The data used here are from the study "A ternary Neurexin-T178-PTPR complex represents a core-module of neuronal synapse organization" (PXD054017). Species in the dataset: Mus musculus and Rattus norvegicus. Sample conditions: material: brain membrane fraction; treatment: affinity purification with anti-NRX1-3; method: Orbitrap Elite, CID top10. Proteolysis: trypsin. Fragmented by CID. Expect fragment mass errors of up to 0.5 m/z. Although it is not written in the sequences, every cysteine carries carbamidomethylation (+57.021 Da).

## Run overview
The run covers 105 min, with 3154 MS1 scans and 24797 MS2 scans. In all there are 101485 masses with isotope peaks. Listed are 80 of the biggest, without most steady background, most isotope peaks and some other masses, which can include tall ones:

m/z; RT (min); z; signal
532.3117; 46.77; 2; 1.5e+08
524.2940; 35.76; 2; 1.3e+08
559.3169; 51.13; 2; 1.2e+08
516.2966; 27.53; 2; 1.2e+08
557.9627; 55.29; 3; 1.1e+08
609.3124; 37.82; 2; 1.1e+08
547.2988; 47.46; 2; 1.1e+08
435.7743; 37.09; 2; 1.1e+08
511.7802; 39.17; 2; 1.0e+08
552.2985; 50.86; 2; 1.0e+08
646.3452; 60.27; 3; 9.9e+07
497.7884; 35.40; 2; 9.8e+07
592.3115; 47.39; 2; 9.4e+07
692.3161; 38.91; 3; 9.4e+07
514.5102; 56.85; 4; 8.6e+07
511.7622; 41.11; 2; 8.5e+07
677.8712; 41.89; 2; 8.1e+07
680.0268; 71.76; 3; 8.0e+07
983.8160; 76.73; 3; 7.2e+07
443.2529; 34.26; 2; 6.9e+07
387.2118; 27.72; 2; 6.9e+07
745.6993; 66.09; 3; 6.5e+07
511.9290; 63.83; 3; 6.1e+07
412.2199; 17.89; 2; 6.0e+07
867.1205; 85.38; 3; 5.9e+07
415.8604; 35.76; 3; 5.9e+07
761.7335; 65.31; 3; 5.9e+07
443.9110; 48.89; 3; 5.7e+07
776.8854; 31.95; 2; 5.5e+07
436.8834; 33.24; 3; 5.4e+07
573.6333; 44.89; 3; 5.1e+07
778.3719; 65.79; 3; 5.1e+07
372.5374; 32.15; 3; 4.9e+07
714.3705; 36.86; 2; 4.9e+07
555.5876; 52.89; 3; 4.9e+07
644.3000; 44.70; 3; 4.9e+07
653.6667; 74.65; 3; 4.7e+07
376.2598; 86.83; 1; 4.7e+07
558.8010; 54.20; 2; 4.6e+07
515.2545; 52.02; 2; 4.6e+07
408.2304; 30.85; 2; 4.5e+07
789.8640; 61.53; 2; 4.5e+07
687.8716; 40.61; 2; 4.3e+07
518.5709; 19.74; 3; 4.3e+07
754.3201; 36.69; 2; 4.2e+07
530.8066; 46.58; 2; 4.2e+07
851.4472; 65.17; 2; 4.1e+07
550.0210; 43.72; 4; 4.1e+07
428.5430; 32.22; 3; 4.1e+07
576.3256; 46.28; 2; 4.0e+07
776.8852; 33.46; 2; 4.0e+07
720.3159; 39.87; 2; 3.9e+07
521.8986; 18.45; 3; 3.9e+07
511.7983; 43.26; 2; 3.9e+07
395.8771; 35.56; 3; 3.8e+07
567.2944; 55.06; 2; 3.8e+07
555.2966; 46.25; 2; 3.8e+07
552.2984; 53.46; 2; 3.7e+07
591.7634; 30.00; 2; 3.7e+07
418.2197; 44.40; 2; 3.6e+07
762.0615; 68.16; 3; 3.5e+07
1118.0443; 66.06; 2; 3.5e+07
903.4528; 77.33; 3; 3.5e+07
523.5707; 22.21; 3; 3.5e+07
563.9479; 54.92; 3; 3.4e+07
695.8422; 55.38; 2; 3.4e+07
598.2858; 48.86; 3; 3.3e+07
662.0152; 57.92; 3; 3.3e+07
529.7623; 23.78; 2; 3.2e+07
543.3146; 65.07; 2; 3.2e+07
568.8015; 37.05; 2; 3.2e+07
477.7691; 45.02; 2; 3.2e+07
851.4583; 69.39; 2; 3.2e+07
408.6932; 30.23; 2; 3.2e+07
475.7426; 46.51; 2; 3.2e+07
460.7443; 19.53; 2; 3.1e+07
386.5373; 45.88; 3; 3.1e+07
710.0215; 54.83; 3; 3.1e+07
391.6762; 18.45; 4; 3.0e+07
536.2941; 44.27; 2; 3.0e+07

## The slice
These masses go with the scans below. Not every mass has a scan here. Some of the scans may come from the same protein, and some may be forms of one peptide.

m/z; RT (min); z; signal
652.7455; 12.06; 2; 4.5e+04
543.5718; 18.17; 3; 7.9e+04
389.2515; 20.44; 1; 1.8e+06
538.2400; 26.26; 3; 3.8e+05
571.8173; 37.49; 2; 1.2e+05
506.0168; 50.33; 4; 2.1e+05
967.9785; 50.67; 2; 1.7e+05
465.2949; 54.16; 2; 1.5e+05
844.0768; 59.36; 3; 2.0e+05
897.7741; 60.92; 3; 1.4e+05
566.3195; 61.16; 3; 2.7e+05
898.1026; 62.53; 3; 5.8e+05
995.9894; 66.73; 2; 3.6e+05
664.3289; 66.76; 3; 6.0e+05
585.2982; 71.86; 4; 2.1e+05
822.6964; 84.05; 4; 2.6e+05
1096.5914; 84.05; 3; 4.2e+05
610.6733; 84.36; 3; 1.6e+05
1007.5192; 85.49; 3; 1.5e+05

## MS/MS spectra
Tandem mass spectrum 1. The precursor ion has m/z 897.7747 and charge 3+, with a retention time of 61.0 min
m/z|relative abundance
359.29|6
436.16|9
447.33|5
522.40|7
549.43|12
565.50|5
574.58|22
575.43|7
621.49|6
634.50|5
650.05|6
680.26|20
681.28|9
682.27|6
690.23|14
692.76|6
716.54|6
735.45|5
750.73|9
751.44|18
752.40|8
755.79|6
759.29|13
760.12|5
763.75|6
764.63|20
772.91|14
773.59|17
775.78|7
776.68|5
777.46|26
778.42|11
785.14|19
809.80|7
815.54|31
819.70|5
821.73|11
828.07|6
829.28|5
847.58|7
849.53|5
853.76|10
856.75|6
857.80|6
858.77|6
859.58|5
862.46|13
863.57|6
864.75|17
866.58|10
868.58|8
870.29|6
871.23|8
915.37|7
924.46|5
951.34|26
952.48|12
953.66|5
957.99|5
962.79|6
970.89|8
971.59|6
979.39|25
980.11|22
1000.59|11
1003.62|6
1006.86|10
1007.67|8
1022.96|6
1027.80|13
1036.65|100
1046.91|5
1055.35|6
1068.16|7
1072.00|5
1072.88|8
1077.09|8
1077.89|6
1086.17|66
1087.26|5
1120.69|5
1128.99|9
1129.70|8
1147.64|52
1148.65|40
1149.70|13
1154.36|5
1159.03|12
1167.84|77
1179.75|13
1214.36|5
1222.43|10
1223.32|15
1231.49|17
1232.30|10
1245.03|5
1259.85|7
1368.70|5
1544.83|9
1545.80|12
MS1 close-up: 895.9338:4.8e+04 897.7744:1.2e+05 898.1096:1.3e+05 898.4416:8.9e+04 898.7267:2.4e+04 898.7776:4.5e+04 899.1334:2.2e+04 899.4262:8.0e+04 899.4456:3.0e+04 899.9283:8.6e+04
Peptide matches:
#1 VMQYVNGATTTHQLPVAEAMLTCR	99%
Source protein: Phosphofurin acidic cluster sorting protein 1 (Pacs1, Q8K212)
Fragment annotation:
b3 359.29
y3 436.16
b4 522.40
y4 549.43
y10^2 574.58
b5 621.49
y5 680.26
y5 13C 681.28
b13^2 716.54
b6 735.45
y6 751.44
y6 13C 752.40
b14^2 772.91
b15^2 821.73
y15^2 or y23^3 864.75
y8 951.34
y8 13C 952.48
b18^2 970.89
y18^2 979.39
b19^2 1006.86
b20^2 1072.00
b21^2 1128.99
y10 1147.64
y10 13C 1148.65
y22^2 1231.49
b14 1544.83

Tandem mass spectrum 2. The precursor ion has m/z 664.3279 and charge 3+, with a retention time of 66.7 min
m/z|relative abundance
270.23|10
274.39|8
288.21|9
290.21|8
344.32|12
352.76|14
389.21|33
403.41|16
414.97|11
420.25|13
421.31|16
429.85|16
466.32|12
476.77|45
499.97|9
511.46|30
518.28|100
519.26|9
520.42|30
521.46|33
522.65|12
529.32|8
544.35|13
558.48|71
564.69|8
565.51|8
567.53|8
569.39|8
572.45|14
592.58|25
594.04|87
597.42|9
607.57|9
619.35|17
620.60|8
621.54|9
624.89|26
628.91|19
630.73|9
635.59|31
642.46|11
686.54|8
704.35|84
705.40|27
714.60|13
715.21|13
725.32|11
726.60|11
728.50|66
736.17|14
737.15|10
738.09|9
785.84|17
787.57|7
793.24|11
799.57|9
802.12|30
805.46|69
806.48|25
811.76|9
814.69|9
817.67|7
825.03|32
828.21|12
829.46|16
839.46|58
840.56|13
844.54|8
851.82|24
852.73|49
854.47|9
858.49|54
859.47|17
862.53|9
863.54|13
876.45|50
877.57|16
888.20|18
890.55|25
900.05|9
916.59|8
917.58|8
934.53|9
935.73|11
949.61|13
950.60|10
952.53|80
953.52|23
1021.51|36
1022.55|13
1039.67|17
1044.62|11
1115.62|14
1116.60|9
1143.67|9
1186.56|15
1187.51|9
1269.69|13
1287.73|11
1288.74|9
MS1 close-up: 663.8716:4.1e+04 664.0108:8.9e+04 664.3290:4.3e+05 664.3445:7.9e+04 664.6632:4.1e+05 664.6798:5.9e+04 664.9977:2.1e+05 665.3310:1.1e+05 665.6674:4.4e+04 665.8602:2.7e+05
Peptide matches:
#1 TPAPVQMNLYATWEVDR	99%
Source protein: Phosphofurin acidic cluster sorting protein 1 (Pacs1, Q8K212)
Fragment annotation:
b3 270.23
y2 290.21
y3 389.21
y6^2 403.41
b8^2 420.25
b5 466.32
b9^2 476.77
y4 518.28
y4 13C 519.26
y8^2 520.42
b10^2 558.48
b11^2 594.04
b12-18^2 635.59
y5 704.35
y5 13C 705.40
b7 725.32
b13-18^2 728.50
y6-18 787.57
b14^2 802.12
y6 805.46
y6 13C 806.48
b8 839.46
b8 13C 840.56
y7-18 858.49
y7 876.45
y7 13C 877.57
b9-18 934.53
b9 952.53
b9 13C 953.52
b10 1115.62
b10 13C 1116.60
b11 1186.56
b11 13C 1187.51
b12-18 1269.69
b12 1287.73
b12 13C 1288.74

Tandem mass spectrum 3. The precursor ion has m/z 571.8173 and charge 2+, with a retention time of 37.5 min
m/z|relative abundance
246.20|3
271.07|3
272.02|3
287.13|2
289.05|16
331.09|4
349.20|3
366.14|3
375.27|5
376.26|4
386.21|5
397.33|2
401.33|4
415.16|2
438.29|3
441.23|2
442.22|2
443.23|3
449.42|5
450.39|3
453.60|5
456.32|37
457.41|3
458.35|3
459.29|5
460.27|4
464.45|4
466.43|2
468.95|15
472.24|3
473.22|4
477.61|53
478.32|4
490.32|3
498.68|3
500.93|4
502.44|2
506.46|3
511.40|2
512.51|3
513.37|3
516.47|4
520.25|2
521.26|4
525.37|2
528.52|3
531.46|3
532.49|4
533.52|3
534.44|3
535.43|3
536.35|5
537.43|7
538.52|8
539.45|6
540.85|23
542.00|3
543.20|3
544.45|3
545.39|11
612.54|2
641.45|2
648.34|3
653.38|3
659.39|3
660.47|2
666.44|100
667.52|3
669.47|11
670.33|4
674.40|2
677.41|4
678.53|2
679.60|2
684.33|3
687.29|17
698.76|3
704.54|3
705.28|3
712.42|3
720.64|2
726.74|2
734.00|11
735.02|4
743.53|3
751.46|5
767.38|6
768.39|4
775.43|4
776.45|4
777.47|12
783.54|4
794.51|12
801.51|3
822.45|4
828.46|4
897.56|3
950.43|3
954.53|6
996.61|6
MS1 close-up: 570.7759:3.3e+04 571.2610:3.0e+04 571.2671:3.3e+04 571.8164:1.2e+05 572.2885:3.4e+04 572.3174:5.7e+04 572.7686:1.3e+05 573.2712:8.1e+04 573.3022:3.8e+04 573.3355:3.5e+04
Peptide matches:
#1 TSCQPIPIVK	99%
Source protein: Metabotropic glutamate receptor 4 (Grm4, Q68EF4)
Fragment annotation:
y2 246.20
b3-18 331.09
b3 349.20
y4-18 438.29
y4 456.32
y4 13C 457.41
y8^2 477.61
y6 666.44
y6 13C 667.52
b6 687.29
b7-17 767.38
b7-17 13C 768.39
y7-17 777.47
y7 794.51
y8 954.53
b9 996.61

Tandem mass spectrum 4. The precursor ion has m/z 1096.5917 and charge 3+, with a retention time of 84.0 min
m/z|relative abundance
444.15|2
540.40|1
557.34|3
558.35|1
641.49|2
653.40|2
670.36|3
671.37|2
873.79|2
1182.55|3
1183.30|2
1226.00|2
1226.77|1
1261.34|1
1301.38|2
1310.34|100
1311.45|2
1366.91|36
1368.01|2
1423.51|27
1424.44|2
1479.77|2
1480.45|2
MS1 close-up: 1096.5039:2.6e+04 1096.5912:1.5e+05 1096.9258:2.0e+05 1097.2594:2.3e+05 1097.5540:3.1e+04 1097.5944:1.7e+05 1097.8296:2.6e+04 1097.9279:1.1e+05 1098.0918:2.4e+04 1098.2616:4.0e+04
Peptide matches:
#1 SNEIILPASGLVETELQLTFSLQYPHFLK	90%
Source protein: Phosphofurin acidic cluster sorting protein 1 (Pacs1, Q8K212)
Fragment annotation:
b4 444.15
b5 557.34
b5 13C 558.35
b6 670.36
b6 13C 671.37
y20^2 1182.55
y21^2 1226.00

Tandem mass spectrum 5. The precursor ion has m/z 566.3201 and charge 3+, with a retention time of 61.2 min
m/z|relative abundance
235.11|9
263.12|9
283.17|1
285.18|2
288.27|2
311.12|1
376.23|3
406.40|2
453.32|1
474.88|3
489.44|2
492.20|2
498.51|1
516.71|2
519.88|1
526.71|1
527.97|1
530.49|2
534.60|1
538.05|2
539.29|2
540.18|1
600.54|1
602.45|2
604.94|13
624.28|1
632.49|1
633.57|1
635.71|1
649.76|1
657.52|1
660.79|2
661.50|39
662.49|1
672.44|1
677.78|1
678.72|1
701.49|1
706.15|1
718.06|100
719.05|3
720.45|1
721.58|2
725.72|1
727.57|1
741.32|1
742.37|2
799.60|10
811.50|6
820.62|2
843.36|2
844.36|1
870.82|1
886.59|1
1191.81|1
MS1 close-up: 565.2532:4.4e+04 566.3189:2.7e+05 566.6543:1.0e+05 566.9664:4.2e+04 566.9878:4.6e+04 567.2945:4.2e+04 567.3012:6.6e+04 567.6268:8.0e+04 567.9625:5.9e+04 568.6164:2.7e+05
Peptide matches:
#1 VYIILFHPEQNVPK	99%
Source protein: Metabotropic glutamate receptor 4 (Grm4, Q68EF4)
Fragment annotation:
a2 235.11
b2 263.12
b3 376.23
y8^2 474.88
y10^2 604.94
y11^2 661.50
y12^2 718.06
y13^2 799.60
y7 811.50

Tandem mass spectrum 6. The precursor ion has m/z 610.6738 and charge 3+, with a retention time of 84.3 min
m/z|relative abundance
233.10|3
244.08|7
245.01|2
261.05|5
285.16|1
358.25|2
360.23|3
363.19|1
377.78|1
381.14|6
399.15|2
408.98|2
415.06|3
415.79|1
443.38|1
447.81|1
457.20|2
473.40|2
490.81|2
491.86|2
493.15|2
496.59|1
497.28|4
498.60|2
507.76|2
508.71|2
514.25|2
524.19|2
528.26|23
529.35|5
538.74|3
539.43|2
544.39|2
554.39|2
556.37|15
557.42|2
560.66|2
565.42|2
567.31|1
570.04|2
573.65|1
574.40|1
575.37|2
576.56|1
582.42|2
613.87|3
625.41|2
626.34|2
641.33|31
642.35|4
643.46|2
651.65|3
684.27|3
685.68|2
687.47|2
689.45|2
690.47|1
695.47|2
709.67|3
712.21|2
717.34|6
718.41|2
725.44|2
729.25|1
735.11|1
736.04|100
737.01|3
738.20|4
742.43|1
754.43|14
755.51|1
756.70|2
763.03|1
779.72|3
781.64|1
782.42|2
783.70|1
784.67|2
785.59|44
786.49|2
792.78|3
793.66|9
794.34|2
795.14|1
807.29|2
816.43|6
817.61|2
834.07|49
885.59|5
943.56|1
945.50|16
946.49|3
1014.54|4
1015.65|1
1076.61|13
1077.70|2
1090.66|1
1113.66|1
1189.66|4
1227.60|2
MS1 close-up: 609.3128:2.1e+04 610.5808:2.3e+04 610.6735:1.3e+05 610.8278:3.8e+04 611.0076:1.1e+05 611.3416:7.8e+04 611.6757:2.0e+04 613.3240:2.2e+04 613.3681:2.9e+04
Peptide matches:
#1 YPVPFLVEMLLFHPK	99%
Source protein: VPS10 domain-containing receptor SorCS2 (Sorcs2, Q9EPR5)
Fragment annotation:
a2 233.10
b2 261.05
b3 360.23
y3 381.14
b4 457.20
b8^2 473.40
y4 528.26
y4 13C 529.35
b9^2 538.74
y14^3 556.37
y10^2 613.87
y5 641.33
y5 13C 642.35
y11^2 687.47
b6 717.34
b6 13C 718.41
b12^2 725.44
y12^2 736.04
y6 754.43
y6 13C 755.51
y13^2 785.59
b13^2 793.66
b7 816.43
b7 13C 817.61
y14^2 834.07
y7 885.59
b8 945.50
b8 13C 946.49
y8 1014.54
y8 13C 1015.65
b9 1076.61
b9 13C 1077.70
b10 1189.66

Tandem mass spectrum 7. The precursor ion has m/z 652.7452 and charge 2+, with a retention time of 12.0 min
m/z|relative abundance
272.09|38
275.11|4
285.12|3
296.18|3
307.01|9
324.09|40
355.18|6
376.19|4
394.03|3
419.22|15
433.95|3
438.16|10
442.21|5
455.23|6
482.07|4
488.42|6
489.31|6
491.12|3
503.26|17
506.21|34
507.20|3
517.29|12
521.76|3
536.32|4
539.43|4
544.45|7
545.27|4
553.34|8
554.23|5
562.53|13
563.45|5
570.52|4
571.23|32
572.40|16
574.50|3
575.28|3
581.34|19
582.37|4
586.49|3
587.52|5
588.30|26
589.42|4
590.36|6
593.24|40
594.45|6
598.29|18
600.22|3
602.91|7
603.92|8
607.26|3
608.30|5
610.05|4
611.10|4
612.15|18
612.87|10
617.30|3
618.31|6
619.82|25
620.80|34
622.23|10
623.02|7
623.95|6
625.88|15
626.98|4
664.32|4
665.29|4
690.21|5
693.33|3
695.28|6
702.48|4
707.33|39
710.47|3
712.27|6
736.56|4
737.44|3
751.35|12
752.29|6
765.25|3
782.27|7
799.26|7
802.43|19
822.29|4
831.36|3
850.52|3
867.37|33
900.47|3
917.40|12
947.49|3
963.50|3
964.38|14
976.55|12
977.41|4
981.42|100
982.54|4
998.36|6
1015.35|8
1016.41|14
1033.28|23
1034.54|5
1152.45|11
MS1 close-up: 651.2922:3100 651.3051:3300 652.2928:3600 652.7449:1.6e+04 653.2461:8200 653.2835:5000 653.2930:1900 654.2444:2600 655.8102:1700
Peptide matches:
#1 YCNCNSSM[Oxidation]PR	99%
Source protein: Phosphofurin acidic cluster sorting protein 1 (Pacs1, Q8K212)
Fragment annotation:
y2 272.09
a2 296.18
b2 324.09
y3 419.22
b3 438.16
y4 506.21
y4 13C 507.20
y9^2 571.23
y5-18 575.28
y5 593.24
b4 598.29
b5-17 695.28
y6 707.33
b5 712.27
b6-17 782.27
b6 799.26
y7 867.37
y8-17 964.38
y8 981.42
y8 13C 982.54
b8-18 1015.35
b8 1033.28

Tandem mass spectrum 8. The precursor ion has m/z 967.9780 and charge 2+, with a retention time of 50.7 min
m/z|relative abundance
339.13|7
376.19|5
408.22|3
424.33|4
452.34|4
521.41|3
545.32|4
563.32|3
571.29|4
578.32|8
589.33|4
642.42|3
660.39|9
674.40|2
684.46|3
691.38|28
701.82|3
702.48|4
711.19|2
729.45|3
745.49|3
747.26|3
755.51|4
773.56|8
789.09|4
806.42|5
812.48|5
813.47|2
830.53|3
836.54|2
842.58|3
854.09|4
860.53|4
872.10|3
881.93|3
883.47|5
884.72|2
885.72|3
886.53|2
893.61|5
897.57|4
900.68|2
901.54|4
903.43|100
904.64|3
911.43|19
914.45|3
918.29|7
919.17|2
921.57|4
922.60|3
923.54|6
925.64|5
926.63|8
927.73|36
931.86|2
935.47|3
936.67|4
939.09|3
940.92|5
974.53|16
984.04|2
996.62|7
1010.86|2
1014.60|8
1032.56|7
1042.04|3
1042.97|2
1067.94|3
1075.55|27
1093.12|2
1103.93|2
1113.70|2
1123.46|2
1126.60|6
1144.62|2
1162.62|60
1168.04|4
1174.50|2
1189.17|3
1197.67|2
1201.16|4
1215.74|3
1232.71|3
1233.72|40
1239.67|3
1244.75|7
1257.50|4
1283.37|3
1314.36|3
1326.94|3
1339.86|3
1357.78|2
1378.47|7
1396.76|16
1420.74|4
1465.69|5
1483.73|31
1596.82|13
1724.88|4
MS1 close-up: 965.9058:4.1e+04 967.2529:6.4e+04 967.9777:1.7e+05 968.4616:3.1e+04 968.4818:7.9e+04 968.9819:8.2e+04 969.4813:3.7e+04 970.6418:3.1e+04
Peptide matches:
#1 IPQISYASTAPDLSDNSR	99%
Source protein: Metabotropic glutamate receptor 4 (Grm4, Q68EF4)
Fragment annotation:
y3 376.19
a4 424.33
b4 452.34
b5-18 521.41
y5 578.32
b6-18 684.46
y6 691.38
b6 702.48
a7 745.49
b7-18 755.51
b7 773.56
y7 806.42
b8-18 842.58
b8 860.53
y8 903.43
y17^2 911.43
y9 974.53
b10-18 1014.60
b10 1032.56
y10 1075.55
y11-18 1144.62
y11 1162.62
y12 1233.72
b12 1244.75
b13 1357.78
y13 1396.76
y14-18 1465.69
y14 1483.73
y15 1596.82
y16 1724.88

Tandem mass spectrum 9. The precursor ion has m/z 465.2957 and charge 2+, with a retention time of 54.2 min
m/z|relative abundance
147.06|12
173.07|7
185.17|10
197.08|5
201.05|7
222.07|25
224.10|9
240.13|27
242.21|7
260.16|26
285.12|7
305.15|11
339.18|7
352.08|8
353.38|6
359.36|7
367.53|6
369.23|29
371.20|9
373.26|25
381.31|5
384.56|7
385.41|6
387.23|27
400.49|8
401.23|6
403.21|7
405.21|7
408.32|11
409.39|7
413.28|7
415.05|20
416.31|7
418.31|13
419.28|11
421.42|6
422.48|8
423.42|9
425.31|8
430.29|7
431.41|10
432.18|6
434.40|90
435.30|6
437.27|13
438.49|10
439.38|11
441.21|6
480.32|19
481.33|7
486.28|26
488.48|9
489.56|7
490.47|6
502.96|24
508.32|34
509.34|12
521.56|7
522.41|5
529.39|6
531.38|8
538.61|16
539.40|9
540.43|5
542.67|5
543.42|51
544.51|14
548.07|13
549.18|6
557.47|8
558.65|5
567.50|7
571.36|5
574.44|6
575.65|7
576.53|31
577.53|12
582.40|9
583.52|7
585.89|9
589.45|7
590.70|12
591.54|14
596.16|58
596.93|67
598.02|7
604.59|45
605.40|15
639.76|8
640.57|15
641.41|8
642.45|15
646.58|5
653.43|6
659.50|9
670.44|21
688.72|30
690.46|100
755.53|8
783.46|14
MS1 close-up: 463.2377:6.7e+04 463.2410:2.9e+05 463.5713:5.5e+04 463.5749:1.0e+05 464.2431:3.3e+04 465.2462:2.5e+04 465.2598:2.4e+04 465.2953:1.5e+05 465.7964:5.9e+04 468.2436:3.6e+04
Peptide matches:
#1 [Gln->pyro-Glu]-QKFVALLK	95%
Source protein: Phosphofurin acidic cluster sorting protein 1 (Pacs1, Q8K212)
Fragment annotation:
y1 147.06
b2-18 222.07
b2 240.13
y2-18 242.21
y2 260.16
b3-18 369.23
y3 373.26
b3 387.23
b4 486.28
y5 543.42
y5 13C 544.51
b6-17 653.43
b6 670.44
y6 690.46
b7 783.46

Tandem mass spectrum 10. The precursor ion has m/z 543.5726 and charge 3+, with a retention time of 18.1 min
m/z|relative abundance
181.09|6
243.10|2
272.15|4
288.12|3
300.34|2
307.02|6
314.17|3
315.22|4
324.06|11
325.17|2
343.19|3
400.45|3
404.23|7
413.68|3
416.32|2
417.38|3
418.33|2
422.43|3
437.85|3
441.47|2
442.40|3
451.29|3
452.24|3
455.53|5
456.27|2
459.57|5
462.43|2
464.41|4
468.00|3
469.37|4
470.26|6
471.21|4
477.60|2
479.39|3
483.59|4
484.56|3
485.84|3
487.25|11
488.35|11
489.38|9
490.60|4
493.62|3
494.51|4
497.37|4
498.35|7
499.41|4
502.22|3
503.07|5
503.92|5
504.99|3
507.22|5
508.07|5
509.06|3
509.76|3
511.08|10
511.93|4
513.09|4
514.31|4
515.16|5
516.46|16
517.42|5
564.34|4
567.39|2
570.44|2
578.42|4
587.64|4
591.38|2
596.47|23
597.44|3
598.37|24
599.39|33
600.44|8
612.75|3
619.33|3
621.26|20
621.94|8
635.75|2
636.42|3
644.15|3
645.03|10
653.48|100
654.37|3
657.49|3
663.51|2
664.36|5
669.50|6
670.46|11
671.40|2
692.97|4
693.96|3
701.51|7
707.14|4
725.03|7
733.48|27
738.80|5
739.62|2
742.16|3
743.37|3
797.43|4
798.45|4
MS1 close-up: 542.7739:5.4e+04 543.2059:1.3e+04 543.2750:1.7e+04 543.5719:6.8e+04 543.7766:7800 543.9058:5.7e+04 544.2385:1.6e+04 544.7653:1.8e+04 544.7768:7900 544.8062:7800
Peptide matches:
#1 YCNCNSSM[Oxidation]PRPVK	99%
Source protein: Phosphofurin acidic cluster sorting protein 1 (Pacs1, Q8K212)
Fragment annotation:
b2 324.06
y9^2 516.46
y5 or y10^2 596.47
b4 598.37
y11^2 653.48

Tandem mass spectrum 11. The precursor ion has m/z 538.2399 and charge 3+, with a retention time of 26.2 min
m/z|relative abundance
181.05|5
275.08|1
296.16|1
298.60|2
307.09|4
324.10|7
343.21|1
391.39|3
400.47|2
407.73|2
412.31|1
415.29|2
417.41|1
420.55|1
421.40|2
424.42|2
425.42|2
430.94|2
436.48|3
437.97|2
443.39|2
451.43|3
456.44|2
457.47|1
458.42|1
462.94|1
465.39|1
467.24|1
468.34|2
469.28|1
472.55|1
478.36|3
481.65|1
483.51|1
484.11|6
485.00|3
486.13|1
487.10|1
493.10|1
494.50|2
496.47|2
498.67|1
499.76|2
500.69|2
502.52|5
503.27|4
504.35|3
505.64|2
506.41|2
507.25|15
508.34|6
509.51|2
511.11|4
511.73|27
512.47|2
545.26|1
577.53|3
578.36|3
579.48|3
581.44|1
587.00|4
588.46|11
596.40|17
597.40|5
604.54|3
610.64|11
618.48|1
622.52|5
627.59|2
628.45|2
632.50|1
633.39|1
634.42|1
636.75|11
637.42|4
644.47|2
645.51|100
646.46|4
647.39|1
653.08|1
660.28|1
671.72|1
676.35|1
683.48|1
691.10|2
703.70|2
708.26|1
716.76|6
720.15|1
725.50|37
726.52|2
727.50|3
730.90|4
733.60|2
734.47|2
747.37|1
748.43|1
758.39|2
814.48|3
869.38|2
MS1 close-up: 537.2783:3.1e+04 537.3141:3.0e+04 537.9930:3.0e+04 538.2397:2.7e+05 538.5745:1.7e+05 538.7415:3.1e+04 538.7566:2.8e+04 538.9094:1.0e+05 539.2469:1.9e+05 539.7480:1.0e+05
Relative to scan 7, the neutral mass is about 308.22 Da heavier. The peaks in common include that scan's b2. Shifted by that mass, divided by the ion's charge: scan 7's y3 to 727.50 (y6 here), y4 to 814.48 (y7 here), y9^2 to 725.50 (y12^2 here).
Peptide matches:
#1 YCNCNSSMPRPVK	99%
Source protein: Phosphofurin acidic cluster sorting protein 1 (Pacs1, Q8K212)
Fragment annotation:
b2 324.10
y8^2 451.43
y5-18 578.36
y10^2 588.46
y5 596.40
y5 13C 597.40
y11-18^2 or y11-17^2 636.75
y11^2 645.51
y12^2 725.50
y6 727.50
y7 814.48

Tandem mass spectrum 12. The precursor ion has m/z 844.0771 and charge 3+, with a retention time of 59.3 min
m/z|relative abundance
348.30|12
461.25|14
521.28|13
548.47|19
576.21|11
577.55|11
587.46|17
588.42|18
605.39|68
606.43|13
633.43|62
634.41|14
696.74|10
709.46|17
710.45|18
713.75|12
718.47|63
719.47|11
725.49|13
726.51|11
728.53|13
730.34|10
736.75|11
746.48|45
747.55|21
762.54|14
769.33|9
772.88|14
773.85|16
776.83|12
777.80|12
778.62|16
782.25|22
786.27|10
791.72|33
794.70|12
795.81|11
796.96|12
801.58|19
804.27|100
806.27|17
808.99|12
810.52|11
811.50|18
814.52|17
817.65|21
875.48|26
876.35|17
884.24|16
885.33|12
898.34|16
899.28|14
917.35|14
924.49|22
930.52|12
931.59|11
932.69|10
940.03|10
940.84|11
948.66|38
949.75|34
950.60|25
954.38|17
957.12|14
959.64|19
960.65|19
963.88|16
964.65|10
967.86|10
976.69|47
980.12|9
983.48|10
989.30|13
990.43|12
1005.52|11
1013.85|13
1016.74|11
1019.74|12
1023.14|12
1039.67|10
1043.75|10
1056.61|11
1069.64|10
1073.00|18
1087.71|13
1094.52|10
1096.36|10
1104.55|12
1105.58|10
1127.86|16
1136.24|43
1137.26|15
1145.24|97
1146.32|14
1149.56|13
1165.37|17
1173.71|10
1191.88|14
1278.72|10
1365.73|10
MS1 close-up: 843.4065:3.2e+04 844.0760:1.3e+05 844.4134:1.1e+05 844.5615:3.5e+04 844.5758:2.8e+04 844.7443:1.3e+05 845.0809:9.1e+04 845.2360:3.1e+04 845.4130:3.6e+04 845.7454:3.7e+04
Peptide matches: none found

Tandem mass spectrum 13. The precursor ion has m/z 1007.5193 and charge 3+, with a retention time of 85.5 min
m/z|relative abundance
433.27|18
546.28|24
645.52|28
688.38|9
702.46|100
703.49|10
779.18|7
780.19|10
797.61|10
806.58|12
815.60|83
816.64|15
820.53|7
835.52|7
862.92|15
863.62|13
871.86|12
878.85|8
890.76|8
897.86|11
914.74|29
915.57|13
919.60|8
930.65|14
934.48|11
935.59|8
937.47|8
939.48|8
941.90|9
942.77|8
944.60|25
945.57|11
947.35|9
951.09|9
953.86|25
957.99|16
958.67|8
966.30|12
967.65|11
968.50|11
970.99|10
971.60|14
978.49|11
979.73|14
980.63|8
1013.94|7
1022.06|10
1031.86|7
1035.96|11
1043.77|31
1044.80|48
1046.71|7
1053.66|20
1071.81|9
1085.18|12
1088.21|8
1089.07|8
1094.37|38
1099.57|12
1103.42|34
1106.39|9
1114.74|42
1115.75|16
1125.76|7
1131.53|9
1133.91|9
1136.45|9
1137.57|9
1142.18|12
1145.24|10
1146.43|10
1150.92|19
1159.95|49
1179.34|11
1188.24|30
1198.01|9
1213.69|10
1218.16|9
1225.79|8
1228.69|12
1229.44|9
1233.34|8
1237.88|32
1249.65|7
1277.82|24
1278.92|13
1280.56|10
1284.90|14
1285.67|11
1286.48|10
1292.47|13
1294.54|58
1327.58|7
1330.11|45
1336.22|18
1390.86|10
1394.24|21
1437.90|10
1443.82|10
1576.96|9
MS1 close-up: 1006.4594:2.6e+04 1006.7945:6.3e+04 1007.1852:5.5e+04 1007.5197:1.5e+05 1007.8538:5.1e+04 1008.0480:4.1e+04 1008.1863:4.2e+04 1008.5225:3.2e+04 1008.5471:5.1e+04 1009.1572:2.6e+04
Peptide matches:
#1 EGYSGTNTGN[Deamidated]VHIIADLYAEVIGVLAQSK	60%
#2 EGYSGTN[Deamidated]TGNVHIIADLYAEVIGVLAQSK	30%
Source protein: FRY like transcription coactivator (Fryl, F8VQ05)
Fragment annotation for the leading candidate:
y4 433.27
y5 546.28
y6 645.52
y7 702.46
y7 13C 703.49
y8-18 797.61
y8 815.60
y8 13C 816.64
b17-18^2 863.62
y9 914.74
y9 13C 915.57
y10 1043.77
b21^2 1103.42
y21^2 1106.39
y11 1114.74
y11 13C 1115.75
b22^2 1159.95
y23^2 1213.69
y12 1277.82
y12 13C 1278.92
b25^2 1294.54
b26^2 1330.11
y26^2 1336.22
y13 1390.86
b27^2 1394.24
y15 1576.96

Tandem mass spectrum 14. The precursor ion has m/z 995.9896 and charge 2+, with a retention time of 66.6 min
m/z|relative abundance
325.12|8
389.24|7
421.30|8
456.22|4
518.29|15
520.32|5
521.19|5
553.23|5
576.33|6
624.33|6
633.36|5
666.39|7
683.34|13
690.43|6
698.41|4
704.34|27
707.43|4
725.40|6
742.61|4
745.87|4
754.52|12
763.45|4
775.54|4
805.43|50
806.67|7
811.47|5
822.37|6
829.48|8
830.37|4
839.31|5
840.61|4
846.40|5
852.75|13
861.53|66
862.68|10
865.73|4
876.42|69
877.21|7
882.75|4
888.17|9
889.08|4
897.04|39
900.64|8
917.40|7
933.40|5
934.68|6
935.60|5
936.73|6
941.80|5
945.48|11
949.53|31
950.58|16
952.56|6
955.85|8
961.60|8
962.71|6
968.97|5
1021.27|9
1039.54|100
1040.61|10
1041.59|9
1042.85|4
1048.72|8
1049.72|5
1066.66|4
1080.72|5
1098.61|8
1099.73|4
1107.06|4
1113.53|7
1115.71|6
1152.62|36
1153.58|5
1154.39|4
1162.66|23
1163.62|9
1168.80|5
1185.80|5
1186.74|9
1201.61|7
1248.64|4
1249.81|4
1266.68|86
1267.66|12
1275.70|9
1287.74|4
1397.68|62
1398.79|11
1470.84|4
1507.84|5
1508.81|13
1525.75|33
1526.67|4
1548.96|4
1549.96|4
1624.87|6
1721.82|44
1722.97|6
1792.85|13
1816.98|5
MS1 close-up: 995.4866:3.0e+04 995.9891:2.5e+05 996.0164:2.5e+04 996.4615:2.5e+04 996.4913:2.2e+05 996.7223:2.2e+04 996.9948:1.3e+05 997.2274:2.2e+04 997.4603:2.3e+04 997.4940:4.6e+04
Same neutral mass as scan 2, in a different charge state and at about the same time. Recurring here: that scan's b11, b12, y3, y4, y5, y6, y7 and y8^2.
Peptide matches:
#1 TPAPVQMNLYATWEVDR	99%
Source protein: Phosphofurin acidic cluster sorting protein 1 (Pacs1, Q8K212)
Fragment annotation:
y3 389.24
y4 518.29
y8^2 520.32
b6-18 576.33
y5 704.34
b7-18 707.43
b7 725.40
y12-18^2 754.52
y12^2 763.45
y6 805.43
a8 811.47
b8-17 822.37
b8 839.31
y14^2 861.53
y7 876.42
y15-18^2 888.17
y15^2 897.04
y16^2 945.48
b9 952.56
y8 1039.54
y8 13C 1040.61
b10-17 1098.61
b10-17 13C 1099.73
b10 1115.71
y9 1152.62
y9 13C 1153.58
b11 1186.74
y10-18 1248.64
y10 1266.68
y10 13C 1267.66
b12 1287.74
y11 1397.68
y11 13C 1398.79
y12-17 1508.81
y12 1525.75
y12 13C 1526.67
y13 1624.87
y14 1721.82
y14 13C 1722.97
y15 1792.85
b16 1816.98

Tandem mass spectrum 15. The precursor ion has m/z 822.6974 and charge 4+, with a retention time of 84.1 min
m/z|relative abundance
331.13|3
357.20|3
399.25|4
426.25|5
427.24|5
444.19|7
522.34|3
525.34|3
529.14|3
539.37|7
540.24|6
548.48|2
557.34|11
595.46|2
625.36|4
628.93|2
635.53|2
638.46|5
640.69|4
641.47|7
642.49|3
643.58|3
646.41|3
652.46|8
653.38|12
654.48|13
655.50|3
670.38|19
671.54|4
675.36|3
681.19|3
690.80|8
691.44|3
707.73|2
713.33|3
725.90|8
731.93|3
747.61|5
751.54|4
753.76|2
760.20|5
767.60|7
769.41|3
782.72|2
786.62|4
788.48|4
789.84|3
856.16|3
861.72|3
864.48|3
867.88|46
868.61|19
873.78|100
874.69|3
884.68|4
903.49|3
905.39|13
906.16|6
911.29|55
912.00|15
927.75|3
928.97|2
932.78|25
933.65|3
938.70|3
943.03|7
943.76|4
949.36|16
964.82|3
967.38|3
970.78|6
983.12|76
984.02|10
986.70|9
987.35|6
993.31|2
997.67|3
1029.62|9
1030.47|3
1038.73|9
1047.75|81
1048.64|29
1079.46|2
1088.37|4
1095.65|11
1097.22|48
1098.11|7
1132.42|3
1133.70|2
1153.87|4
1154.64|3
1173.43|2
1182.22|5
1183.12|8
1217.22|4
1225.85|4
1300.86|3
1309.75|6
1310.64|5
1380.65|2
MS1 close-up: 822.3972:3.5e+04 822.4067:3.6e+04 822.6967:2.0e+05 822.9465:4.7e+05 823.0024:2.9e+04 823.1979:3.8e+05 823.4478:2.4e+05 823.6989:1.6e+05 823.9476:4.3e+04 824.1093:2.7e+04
The same neutral mass as scan 4, at another charge and at about the same time. Recurring here: that scan's b4, b5 and b6.
Peptide matches:
#1 SNEIILPASGLVETELQLTFSLQYPHFLK	99%
Source protein: Phosphofurin acidic cluster sorting protein 1 (Pacs1, Q8K212)
Fragment annotation:
b3 331.13
b4-18 426.25
b4 444.19
b5 557.34
y5 641.47
y5 13C 642.49
b6-18 652.46
b6-17 653.38
b6 670.38
b6 13C 671.54
b7 767.60
y14^2 867.88
y23^3 873.78
y24-18^3 905.39
y24^3 911.29
y15^2 or y7 932.78
y16^2 983.12
y26^3 986.70
y27^3 1029.62
y17-18^2 1038.73
y17^2 1047.75
b11 1095.65
y18^2 1097.22
y11 1380.65

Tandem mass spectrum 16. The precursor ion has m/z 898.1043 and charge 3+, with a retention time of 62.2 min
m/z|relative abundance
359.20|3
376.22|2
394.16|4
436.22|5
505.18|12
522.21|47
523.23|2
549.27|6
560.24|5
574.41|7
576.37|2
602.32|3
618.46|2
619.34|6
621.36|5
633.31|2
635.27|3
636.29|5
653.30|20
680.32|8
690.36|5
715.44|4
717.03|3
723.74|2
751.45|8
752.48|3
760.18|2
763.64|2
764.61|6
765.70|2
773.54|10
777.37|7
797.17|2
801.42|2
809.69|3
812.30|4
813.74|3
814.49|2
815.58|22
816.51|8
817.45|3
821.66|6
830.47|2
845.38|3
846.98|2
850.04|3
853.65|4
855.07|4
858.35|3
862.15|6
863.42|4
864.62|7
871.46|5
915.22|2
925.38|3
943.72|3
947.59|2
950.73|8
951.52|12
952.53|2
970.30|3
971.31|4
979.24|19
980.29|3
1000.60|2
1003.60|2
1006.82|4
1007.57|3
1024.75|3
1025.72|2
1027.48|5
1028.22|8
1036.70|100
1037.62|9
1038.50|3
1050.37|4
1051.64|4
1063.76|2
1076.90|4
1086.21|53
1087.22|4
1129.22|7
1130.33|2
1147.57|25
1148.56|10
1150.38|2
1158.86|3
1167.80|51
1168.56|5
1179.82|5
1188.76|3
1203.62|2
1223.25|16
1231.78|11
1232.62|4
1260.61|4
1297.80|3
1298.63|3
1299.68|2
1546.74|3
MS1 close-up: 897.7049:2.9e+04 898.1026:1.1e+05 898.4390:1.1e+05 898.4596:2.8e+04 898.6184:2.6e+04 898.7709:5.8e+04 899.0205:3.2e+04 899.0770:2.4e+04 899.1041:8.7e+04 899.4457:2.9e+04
Against scan 1, this peptide measures about 0.99 Da heavier. The peaks in common include scan 1's y3, y4, y5, y6, y8, y10, y18^2 and y22^2.
Peptide matches:
#1 VMQYVNGATTTHQ[Deamidated]LPVAEAMLTCR	60%
#2 VMQYVN[Deamidated]GATTTHQLPVAEAMLTCR	15%
Too few site-determining ions to place the modification firmly.
Source protein: Phosphofurin acidic cluster sorting protein 1 (Pacs1, Q8K212), if the peptide is right
Fragment annotation for the leading candidate:
b3 359.20
y3 436.22
b4-17 505.18
b4 522.21
b4 13C 523.23
y4 549.27
b5 621.36
y18^3 653.30
y5 680.32
y6 751.45
y6 13C 752.48
b14^2 773.54
y14^2 814.49
y22-18^3 815.58
b8-18 845.38
b16^2 871.46
y17^2 950.73
y8 951.52
y8 13C 952.53
y18^2 979.24
y19^2 1036.70
y20^2 1086.21
y10 1147.57
y21^2 1167.80
y22^2 1231.78
y11 1260.61

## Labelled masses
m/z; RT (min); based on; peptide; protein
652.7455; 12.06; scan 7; YCNCNSSM[Oxidation]PR; Pacs1
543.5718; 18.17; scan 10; YCNCNSSM[Oxidation]PRPVK; Pacs1
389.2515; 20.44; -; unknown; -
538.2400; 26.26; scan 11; YCNCNSSMPRPVK; Pacs1
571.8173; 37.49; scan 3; TSCQPIPIVK; Grm4
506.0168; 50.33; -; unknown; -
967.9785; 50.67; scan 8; IPQISYASTAPDLSDNSR; Grm4
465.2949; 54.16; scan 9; [Gln->pyro-Glu]-QKFVALLK; Pacs1
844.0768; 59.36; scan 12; unknown; -
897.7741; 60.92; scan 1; VMQYVNGATTTHQLPVAEAMLTCR; Pacs1
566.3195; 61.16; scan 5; VYIILFHPEQNVPK; Grm4
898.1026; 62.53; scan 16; VMQYVNGATTTHQ[Deamidated]LPVAEAMLTCR (uncertain); Pacs1, if the peptide is right
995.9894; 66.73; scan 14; TPAPVQMNLYATWEVDR; Pacs1
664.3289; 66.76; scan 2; TPAPVQMNLYATWEVDR; Pacs1
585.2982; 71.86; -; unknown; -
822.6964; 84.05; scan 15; SNEIILPASGLVETELQLTFSLQYPHFLK; Pacs1
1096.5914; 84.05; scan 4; SNEIILPASGLVETELQLTFSLQYPHFLK; Pacs1
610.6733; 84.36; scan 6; YPVPFLVEMLLFHPK; Sorcs2
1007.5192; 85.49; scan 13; EGYSGTNTGN[Deamidated]VHIIADLYAEVIGVLAQSK (uncertain); Fryl

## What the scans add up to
- Scans 1, 2, 4, 7, 9, 10, 11, 14 and 15: 6 peptides of Phosphofurin acidic cluster sorting protein 1 (Pacs1, Q8K212). These scans cover residues 93-109, 154-182, 330-337, 611-623 and 708-731 of its 961 residues. Scan 16 may belong here too.
- Scans 3, 5 and 8: 3 peptides of Metabotropic glutamate receptor 4 (Grm4, Q68EF4). These scans cover residues 174-191, 571-580 and 842-855 of its 912 residues.